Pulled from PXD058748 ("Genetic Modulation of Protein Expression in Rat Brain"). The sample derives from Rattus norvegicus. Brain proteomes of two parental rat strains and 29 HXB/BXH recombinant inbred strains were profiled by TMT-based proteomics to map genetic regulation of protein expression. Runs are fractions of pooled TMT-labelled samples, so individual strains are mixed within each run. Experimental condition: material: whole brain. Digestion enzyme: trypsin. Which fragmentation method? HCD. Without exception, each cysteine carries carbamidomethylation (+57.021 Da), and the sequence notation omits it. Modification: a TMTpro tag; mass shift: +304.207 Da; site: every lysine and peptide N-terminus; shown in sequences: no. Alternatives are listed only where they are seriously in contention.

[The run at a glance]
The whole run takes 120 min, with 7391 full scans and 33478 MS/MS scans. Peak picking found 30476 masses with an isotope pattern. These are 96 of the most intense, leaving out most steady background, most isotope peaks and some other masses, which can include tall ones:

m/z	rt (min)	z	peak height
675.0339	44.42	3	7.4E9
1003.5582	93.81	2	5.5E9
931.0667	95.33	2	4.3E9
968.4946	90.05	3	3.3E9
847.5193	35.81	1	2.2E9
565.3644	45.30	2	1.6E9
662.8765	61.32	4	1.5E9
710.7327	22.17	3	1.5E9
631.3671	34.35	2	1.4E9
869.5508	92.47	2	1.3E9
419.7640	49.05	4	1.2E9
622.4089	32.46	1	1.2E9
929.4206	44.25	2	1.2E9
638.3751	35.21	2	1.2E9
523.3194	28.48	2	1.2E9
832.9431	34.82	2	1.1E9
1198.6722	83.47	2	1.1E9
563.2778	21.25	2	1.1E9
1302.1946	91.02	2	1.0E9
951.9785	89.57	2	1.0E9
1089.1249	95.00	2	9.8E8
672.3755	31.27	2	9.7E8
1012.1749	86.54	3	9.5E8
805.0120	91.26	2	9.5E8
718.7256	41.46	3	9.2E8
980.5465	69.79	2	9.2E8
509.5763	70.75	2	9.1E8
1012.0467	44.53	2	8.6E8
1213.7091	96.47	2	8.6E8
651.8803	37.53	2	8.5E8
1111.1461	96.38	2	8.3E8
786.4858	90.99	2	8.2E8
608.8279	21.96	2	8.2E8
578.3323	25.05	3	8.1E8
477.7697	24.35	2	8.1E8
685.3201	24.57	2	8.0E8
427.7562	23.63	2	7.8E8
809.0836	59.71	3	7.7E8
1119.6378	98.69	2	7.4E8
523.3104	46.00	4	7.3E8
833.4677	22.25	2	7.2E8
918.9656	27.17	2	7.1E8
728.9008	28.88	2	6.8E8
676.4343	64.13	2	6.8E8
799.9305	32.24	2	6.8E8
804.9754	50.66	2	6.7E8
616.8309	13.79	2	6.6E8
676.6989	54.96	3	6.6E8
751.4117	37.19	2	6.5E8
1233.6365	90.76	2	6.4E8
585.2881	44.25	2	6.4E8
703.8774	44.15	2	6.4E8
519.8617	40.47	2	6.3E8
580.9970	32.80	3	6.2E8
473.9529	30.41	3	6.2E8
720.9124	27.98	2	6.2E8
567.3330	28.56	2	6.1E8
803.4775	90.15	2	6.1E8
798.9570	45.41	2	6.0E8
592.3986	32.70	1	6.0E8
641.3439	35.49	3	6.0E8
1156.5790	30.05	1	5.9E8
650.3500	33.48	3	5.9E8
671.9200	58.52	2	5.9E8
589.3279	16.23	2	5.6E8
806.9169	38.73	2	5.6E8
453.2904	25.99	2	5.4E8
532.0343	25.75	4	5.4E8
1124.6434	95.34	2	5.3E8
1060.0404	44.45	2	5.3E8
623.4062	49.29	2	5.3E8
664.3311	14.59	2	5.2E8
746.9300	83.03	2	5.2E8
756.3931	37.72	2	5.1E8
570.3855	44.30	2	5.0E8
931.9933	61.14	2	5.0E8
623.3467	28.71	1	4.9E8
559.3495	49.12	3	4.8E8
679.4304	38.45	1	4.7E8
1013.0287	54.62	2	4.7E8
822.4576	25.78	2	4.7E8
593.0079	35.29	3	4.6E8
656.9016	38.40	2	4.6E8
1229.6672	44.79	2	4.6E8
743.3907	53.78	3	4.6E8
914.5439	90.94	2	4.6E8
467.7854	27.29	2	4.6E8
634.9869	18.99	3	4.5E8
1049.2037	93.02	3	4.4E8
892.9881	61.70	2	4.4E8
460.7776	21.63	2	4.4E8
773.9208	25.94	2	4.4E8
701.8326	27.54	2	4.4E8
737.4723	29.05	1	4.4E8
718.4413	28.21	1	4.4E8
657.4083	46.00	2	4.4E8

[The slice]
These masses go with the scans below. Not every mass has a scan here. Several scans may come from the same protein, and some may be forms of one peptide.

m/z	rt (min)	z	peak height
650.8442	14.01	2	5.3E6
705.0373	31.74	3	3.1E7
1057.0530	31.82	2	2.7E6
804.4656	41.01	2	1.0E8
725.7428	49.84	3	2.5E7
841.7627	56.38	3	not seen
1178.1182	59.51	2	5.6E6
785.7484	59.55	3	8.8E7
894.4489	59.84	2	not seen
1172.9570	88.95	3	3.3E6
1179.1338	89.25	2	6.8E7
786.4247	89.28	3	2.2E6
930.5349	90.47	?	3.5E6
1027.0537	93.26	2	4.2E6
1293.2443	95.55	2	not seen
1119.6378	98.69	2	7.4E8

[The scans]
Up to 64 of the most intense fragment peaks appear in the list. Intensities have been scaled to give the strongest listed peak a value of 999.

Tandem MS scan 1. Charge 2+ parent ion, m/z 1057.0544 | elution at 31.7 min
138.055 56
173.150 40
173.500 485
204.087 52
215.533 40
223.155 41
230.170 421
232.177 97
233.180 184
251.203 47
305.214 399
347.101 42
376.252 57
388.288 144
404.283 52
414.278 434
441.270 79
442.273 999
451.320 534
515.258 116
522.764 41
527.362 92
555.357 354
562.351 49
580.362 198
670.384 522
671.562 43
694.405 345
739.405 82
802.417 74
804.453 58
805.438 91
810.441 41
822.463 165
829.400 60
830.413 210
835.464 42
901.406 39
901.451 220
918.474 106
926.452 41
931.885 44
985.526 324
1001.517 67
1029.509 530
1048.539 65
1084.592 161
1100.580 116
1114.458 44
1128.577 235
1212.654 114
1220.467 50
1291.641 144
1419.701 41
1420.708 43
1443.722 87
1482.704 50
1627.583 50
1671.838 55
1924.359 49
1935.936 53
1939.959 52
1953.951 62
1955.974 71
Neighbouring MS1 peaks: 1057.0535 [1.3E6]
What it could be:
- HIDCAQVYQNEK - 99%
Protein: Aldo-keto reductase family 1 member B1 (Akr1b1, P07943)
Fragment annotation: 451.320: y1; 580.362: y2; 694.405: y3; 822.463: y4; 985.526: y5; 1084.592: y6; 1212.654: y7; 1443.722: y9; 1671.838: y11; 442.273: b1; 555.357: b2; 670.384: b3; 830.413: b4; 901.451: b5; 1029.509: b6; 515.258: b6^2; 1128.577: b7; 1291.641: b8; 1419.701: b9; 562.351: y2-H2O; 804.453: y4-H2O; 805.438: y4-NH3; 414.278: a1; 527.362: a2; 802.417: a4; 1001.517: a6; 1100.580: a7; 1048.539: p-NH3^2; 347.101: internal DCA; 305.214: tag ion; 1420.708: b9 iso1

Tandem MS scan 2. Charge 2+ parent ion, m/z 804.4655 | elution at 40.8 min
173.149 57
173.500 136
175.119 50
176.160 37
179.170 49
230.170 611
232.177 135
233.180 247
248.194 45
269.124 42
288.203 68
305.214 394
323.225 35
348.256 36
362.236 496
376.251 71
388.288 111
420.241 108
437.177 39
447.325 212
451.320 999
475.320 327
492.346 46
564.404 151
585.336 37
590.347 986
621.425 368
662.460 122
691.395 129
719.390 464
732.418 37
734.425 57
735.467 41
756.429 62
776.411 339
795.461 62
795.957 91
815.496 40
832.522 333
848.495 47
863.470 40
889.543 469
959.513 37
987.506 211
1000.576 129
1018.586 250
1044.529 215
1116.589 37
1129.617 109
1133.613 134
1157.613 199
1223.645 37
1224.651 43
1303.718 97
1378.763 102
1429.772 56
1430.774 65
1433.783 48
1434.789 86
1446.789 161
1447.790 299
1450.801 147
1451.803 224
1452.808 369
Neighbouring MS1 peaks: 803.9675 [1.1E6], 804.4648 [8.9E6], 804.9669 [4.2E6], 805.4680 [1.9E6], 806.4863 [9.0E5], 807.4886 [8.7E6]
What it could be:
- GIDEGPNGLK - 99%
Protein: Glycerol-3-phosphate dehydrogenase [NAD(+)], cytoplasmic (Gpd1, O35077)
Fragment annotation: 451.320: y1; 564.404: y2; 621.425: y3; 735.467: y4; 832.522: y5; 889.543: y6; 1018.586: y7; 1133.613: y8; 362.236: b1; 475.320: b2; 590.347: b3; 719.390: b4; 776.411: b5; 987.506: b7; 1044.529: b8; 1157.613: b9; 815.496: y5-NH3; 1000.576: y7-H2O; 1116.589: y8-NH3; 447.325: a2; 691.395: a4; 959.513: a7; 1129.617: a9; 795.461: p-H2O^2; 795.957: p-NH3^2; 269.124: internal GPN; 305.214: tag ion

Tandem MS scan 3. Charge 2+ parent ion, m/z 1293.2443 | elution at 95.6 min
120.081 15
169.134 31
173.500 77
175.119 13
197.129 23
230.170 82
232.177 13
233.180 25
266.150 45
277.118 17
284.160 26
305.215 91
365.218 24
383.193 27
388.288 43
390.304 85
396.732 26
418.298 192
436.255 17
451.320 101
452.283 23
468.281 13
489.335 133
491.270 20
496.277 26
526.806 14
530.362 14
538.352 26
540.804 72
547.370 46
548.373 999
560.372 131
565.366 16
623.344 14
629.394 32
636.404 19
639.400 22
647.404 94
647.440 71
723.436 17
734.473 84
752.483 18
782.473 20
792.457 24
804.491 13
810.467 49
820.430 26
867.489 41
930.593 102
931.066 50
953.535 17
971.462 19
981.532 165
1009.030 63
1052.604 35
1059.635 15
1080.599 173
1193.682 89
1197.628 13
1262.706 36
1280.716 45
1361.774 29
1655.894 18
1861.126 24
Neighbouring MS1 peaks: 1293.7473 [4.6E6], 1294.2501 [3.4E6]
What it could be:
- IAASYGNVISVFEPVSVPK - 99%
Protein: DmX-like protein 1 (Dmxl1, A0A8I5ZU67)
Fragment annotation: 451.320: y1; 548.373: y2; 647.440: y3; 734.473: y4; 930.593: y6; 1059.635: y7; 418.298: b1; 489.335: b2; 560.372: b3; 647.404: b4; 810.467: b5; 867.489: b6; 981.532: b7; 1080.599: b8; 1193.682: b9; 1280.716: b10; 1655.894: b13; 530.362: y2-H2O; 629.394: b4-H2O; 792.457: b5-H2O; 1262.706: b10-H2O; 1361.774: b11-H2O; 390.304: a1; 782.473: a5; 953.535: a7; 1052.604: a8; 169.134: internal PV-CO; 197.129: internal PV; 266.150: internal PVS-H2O; 277.118: internal FE; 284.160: internal PVS; 120.081: immonium F; 305.215: tag ion

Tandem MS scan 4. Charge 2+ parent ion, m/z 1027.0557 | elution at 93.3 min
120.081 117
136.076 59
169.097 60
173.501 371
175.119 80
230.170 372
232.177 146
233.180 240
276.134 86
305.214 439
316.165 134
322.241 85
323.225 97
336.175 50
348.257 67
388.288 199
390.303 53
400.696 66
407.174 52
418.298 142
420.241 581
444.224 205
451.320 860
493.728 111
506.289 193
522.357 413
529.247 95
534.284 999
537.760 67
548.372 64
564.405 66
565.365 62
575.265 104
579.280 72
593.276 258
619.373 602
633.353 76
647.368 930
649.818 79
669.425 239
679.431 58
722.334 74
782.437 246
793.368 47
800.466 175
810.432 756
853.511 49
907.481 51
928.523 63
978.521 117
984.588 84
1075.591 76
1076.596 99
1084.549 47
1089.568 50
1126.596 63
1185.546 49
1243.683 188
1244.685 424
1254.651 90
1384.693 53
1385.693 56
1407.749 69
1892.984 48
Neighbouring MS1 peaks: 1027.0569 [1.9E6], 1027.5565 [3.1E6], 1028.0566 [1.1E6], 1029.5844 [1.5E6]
What it could be:
- DNIYPAFQMFAK - 99%
Protein: Solute carrier family 12 member 2 (Slc12a2, E9PTX9)
Fragment annotation: 451.320: y1; 522.357: y2; 669.425: y3; 800.466: y4; 928.523: y5; 1075.591: y6; 1243.683: y8; 420.241: b1; 534.284: b2; 647.368: b3; 810.432: b4; 907.481: b5; 978.521: b6; 1384.693: b9; 506.289: a2; 619.373: a3; 782.437: a4; 169.097: internal PA; 276.134: internal FQ; 316.165: internal PAF; 407.174: internal FQM; 444.224: internal PAFQ; 575.265: internal PAFQM; 722.334: internal PAFQMF; 120.081: immonium F; 136.076: immonium Y; 305.214: tag ion; 1076.596: y6 iso1; 1385.693: b9 iso1

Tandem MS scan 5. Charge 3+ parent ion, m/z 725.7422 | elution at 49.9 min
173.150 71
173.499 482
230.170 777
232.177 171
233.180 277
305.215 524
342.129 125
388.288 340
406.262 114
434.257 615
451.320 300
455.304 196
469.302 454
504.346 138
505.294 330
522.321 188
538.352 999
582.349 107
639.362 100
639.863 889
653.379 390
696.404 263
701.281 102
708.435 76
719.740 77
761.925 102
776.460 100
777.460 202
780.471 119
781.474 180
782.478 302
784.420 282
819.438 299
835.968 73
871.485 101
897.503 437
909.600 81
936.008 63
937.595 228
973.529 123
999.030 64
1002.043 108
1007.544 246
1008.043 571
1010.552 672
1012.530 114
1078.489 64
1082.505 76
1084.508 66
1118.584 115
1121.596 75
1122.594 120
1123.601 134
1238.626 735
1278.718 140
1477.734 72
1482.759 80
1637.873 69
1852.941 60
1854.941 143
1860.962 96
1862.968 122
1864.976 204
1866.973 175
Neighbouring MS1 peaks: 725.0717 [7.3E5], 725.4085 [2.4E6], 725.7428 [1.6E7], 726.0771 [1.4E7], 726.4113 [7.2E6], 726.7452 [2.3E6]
What it could be:
- EAKPEDLMDSK - 98%
Protein: Vesicle-associated membrane protein-associated protein B (Vapb, Q9Z269)
Fragment annotation: 451.320: y1; 538.352: y2; 653.379: y3; 784.420: y4; 897.503: y5; 1012.530: y6; 1238.626: y8; 835.968: y9^2; 871.485: y10^2; 434.257: b1; 505.294: b2; 937.595: b3; 469.302: b3^2; 582.349: b5^2; 1278.718: b6; 639.863: b6^2; 696.404: b7^2; 761.925: b8^2; 1637.873: b9; 819.438: b9^2; 406.262: a1; 909.600: a3; 719.740: p-H2O^3; 342.129: internal PED; 504.346: internal AK; 701.281: internal PEDLMD; 305.215: tag ion

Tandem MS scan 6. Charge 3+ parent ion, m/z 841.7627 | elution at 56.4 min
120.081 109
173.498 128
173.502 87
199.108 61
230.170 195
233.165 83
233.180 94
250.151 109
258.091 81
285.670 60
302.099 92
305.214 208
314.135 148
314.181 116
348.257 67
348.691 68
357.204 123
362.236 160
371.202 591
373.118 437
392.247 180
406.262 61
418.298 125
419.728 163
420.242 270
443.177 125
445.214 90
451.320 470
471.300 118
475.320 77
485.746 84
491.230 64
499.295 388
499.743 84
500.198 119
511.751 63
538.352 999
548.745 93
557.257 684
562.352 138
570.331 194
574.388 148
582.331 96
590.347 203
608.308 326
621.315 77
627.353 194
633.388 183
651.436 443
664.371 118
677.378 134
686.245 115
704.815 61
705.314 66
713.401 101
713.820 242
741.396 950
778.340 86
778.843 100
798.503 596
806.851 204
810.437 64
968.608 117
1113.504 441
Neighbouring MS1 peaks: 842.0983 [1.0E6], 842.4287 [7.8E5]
What it could be:
- GHAGNPCDPTDEGIFISK - 99%
Protein: Scribble planar cell polarity protein (Scrib, A0ABK0LKA1)
Fragment annotation: 451.320: y1; 538.352: y2; 651.436: y3; 798.503: y4; 968.608: y6; 362.236: b1; 499.295: b2; 250.151: b2^2; 570.331: b3; 285.670: b3^2; 627.353: b4; 314.181: b4^2; 741.396: b5; 371.202: b5^2; 419.728: b6^2; 499.743: b7^2; 1113.504: b8; 557.257: b8^2; 713.820: b11^2; 778.340: b12^2; 806.851: b13^2; 491.230: b7-NH3^2; 548.745: b8-NH3^2; 704.815: b11-H2O^2; 705.314: b11-NH3^2; 471.300: a2; 713.401: a5; 199.108: internal PT; 258.091: internal PC; 302.099: internal DEG; 314.135: internal DPT; 373.118: internal PCD; 443.177: internal PTDE; 500.198: internal PTDEG; 686.245: internal PCDPTD; 120.081: immonium F; 305.214: tag ion; 778.843: b12^2 iso1

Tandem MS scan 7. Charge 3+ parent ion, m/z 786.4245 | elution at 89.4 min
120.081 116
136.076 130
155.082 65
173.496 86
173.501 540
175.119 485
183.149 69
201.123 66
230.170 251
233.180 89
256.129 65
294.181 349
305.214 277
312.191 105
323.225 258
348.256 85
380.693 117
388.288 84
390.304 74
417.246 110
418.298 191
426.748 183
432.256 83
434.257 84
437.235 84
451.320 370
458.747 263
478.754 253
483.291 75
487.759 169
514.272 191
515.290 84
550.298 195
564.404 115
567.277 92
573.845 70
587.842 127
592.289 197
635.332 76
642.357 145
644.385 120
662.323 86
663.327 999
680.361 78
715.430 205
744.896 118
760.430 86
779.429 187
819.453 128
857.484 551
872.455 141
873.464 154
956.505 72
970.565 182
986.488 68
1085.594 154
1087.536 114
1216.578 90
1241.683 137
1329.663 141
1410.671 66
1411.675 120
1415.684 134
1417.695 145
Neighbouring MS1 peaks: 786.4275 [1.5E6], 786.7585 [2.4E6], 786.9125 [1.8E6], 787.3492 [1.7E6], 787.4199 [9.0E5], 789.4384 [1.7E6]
What it could be:
- DGDAPLTAAGVDLPGTAVLSGR - 90%
Protein: Solute carrier family 12 member 2 (Slc12a2, E9PTX9)
Fragment annotation: 175.119: y1; 432.256: y4; 760.430: y8; 857.484: y9; 970.565: y10; 1085.594: y11; 1241.683: y13; 592.289: b3; 663.327: b4; 873.464: b6; 956.505: b7-H2O; 635.332: a4; 256.129: internal PGT; 294.181: internal PLT-H2O; 312.191: internal PLT; 305.214: tag ion

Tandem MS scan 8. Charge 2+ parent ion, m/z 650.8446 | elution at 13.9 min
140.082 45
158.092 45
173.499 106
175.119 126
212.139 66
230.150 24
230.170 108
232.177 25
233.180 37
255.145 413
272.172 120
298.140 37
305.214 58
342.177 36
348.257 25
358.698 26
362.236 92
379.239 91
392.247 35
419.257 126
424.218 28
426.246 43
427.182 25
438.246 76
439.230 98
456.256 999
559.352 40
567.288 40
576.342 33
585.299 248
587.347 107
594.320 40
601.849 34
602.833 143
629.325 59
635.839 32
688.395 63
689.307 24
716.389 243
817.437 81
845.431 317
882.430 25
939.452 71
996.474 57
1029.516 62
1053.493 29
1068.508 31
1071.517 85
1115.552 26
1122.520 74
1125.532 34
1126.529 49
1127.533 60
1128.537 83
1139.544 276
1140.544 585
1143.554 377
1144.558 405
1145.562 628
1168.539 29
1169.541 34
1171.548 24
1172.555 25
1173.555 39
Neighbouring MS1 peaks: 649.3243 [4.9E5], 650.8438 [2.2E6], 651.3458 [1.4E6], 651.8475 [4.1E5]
What it could be:
- GGPAEEPSPR - 99%
Protein: Transmembrane protein 245 (Tmem245, D3ZXD8)
Fragment annotation: 175.119: y1; 272.172: y2; 456.256: y4; 585.299: y5; 882.430: y8; 939.452: y9; 362.236: b1; 419.257: b2; 587.347: b4; 716.389: b5; 845.431: b6; 1029.516: b8; 158.092: y1-NH3; 255.145: y2-NH3; 342.177: y3-NH3; 438.246: y4-H2O; 439.230: y4-NH3; 567.288: y5-H2O; 559.352: a4; 688.395: a5; 817.437: a6; 298.140: internal PAE; 427.182: internal PAEE; 305.214: tag ion

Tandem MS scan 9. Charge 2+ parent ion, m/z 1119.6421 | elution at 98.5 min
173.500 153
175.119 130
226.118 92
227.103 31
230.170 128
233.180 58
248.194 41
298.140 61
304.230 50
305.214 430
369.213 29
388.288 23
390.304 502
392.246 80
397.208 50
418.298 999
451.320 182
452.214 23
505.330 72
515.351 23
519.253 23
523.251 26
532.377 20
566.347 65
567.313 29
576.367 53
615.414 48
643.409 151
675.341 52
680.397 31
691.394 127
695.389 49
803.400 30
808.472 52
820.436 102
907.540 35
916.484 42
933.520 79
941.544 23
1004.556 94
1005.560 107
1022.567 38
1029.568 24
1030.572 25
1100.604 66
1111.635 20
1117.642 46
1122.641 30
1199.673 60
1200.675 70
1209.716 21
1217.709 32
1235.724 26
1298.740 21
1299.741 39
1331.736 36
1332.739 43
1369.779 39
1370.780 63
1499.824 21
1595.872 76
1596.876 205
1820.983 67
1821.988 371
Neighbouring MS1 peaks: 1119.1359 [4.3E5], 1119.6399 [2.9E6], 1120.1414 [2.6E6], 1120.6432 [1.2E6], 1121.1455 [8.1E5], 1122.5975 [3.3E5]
What it could be:
- LPQPEAVVALLQGVQTDR - 99%
Protein: Scribble planar cell polarity protein (Scrib, A0ABK0LKA1)
Fragment annotation: 175.119: y1; 519.253: y4; 675.341: y6; 803.400: y7; 916.484: y8; 1029.568: y9; 1100.604: y10; 1199.673: y11; 1298.740: y12; 1369.779: y13; 1595.872: y15; 1820.983: y17; 418.298: b1; 515.351: b2; 643.409: b3; 1209.716: b9; 390.304: a1; 615.414: a3; 226.118: internal PQ; 227.103: internal PE; 298.140: internal PEA; 397.208: internal PEAV; 452.214: internal PQPE; 523.251: internal PQPEA; 567.313: internal PEAVVA; 305.214: tag ion; 1030.572: y9 iso1; 1200.675: y11 iso1; 1370.780: y13 iso1
Probable second peptide in the scan: SLADELALVDVLEDK (2+), giving 451.320: y1; 505.330: b2; 566.347: y2; 576.367: b3; 691.394: b4; 695.389: y3; 808.472: y4; 820.436: b5; 907.540: y5; 933.520: b6; 1004.556: b7; 1022.567: y6; 1117.642: b8; 1331.736: b10

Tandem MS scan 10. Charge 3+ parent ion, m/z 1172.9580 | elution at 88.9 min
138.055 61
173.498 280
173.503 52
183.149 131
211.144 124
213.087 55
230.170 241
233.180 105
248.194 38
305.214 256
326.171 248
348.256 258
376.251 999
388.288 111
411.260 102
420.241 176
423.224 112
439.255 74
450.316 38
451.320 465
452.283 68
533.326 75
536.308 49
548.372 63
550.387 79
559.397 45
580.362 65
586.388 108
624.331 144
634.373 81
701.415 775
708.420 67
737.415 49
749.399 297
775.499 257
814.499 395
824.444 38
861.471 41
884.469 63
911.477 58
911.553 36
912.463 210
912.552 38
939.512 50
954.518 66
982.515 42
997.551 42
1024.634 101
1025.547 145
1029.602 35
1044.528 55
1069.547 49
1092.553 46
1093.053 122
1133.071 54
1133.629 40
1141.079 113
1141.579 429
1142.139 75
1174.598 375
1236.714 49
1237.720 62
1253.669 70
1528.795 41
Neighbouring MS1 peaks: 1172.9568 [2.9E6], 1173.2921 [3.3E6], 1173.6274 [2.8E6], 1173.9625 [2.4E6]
What it could be:
- APLDIPIPDPPPKDDEMETEQEK - 98%
Protein: Proteasome activator complex subunit 2 (Psme2, Q63798)
Fragment annotation: 451.320: y1; 580.362: y2; 708.420: y3; 1092.553: y13^2; 1141.079: y14^2; 376.251: b1; 586.388: b3; 701.415: b4; 814.499: b5; 911.553: b6; 1024.634: b7; 1236.714: b9; 348.256: a1; 326.171: internal PLD; 423.224: internal PIPD; 439.255: internal PLDI; 536.308: internal PLDIP; 954.518: internal PPPKDD; 305.214: tag ion; 912.552: b6 iso1; 1237.720: b9 iso1
Probable second peptide in the scan: FGDLSSASAIM[Oxidation]GNPQVK (2+), giving 550.387: y2; 624.331: b3; 737.415: b4; 775.499: y4; 824.444: b5; 911.477: b6; 982.515: b7; 1069.547: b8; 1253.669: b10

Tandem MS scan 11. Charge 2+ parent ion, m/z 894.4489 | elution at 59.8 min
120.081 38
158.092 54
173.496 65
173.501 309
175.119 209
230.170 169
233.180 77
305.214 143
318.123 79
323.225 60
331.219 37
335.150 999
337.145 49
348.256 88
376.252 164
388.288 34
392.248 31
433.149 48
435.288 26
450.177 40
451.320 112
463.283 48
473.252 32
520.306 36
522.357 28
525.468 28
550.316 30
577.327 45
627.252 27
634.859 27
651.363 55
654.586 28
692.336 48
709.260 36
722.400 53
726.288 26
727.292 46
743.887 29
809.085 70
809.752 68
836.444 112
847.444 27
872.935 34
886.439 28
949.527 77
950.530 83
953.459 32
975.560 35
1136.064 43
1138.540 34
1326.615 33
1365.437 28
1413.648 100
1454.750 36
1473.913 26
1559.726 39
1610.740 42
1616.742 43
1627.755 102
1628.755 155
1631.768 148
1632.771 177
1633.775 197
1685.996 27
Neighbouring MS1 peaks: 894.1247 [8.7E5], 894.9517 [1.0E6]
What it could be:
- ASSTANLIFEDCR - 99%
Protein: Short-chain specific acyl-CoA dehydrogenase, mitochondrial (Acads, P15651)
Fragment annotation: 175.119: y1; 335.150: y2; 450.177: y3; 726.288: y5; 376.252: b1; 463.283: b2; 550.316: b3; 651.363: b4; 722.400: b5; 836.444: b6; 949.527: b7; 158.092: y1-NH3; 318.123: y2-NH3; 433.149: y3-NH3; 709.260: y5-NH3; 348.256: a1; 435.288: a2; 120.081: immonium F; 305.214: tag ion; 950.530: b7 iso1

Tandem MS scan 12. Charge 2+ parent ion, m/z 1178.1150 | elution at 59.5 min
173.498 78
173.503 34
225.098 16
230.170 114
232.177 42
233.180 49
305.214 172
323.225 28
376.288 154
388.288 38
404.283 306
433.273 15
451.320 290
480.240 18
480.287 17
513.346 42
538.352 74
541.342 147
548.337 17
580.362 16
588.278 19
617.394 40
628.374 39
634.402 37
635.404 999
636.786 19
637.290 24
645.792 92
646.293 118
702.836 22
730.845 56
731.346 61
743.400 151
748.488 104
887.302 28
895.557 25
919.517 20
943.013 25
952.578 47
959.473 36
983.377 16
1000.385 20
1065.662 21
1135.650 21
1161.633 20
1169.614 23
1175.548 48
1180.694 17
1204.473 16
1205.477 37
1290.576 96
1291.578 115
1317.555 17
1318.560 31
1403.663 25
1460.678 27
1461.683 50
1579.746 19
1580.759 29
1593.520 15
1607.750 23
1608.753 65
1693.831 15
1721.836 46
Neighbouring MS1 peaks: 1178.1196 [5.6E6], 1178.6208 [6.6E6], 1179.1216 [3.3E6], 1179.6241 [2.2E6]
What it could be:
- VHSDSETDDIGFIPSK - 99%
Protein: Disks large homolog 4 (Dlg4, P31016)
Fragment annotation: 451.320: y1; 538.352: y2; 635.404: y3; 748.488: y4; 895.557: y5; 952.578: y6; 1065.662: y7; 1180.694: y8; 404.283: b1; 541.342: b2; 628.374: b3; 743.400: b4; 959.473: b6; 1175.548: b8; 588.278: b8^2; 1290.576: b9; 645.792: b9^2; 1403.663: b10; 1460.678: b11; 730.845: b11^2; 1607.750: b12; 617.394: y3-H2O; 636.786: b9-H2O^2; 376.288: a1; 513.346: a2; 1579.746: a12; 1169.614: p-NH3^2; 225.098: internal HS; 305.214: tag ion; 637.290: b9-H2O^2 iso1; 646.293: b9^2 iso1; 731.346: b11^2 iso1; 1291.578: b9 iso1; 1580.759: a12 iso1

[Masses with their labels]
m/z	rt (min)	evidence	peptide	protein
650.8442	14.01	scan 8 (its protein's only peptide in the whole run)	GGPAEEPSPR	Tmem245 (rests on one peptide)
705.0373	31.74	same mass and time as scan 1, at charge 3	HIDCAQVYQNEK	Akr1b1
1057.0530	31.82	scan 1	HIDCAQVYQNEK	Akr1b1
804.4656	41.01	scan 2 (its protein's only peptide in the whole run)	GIDEGPNGLK	Gpd1 (rests on one peptide)
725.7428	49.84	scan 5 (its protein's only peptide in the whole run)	EAKPEDLMDSK	Vapb (rests on one peptide)
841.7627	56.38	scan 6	GHAGNPCDPTDEGIFISK	Scrib
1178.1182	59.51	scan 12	VHSDSETDDIGFIPSK	Dlg4
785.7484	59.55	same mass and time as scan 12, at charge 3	VHSDSETDDIGFIPSK	Dlg4
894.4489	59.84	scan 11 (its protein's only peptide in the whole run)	ASSTANLIFEDCR	Acads (rests on one peptide)
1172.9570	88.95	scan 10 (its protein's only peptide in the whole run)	APLDIPIPDPPPKDDEMETEQEK	Psme2 (rests on one peptide)
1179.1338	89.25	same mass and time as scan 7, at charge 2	DGDAPLTAAGVDLPGTAVLSGR	Slc12a2
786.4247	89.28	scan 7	DGDAPLTAAGVDLPGTAVLSGR	Slc12a2
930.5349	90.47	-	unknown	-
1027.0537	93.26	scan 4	DNIYPAFQMFAK	Slc12a2
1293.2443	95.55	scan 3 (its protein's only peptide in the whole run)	IAASYGNVISVFEPVSVPK	Dmxl1 (rests on one peptide)
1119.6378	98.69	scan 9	LPQPEAVVALLQGVQTDR	Scrib

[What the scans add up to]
- Scans 4 and 7: 2 peptides of Solute carrier family 12 member 2 (Slc12a2, E9PTX9). These scans cover residues 18-39 and 623-634 of its 1203 residues.
- Scans 6 and 9: 2 peptides of Scribble planar cell polarity protein (Scrib, A0ABK0LKA1). These scans cover residues 618-635 and 1105-1122 of its 1663 residues.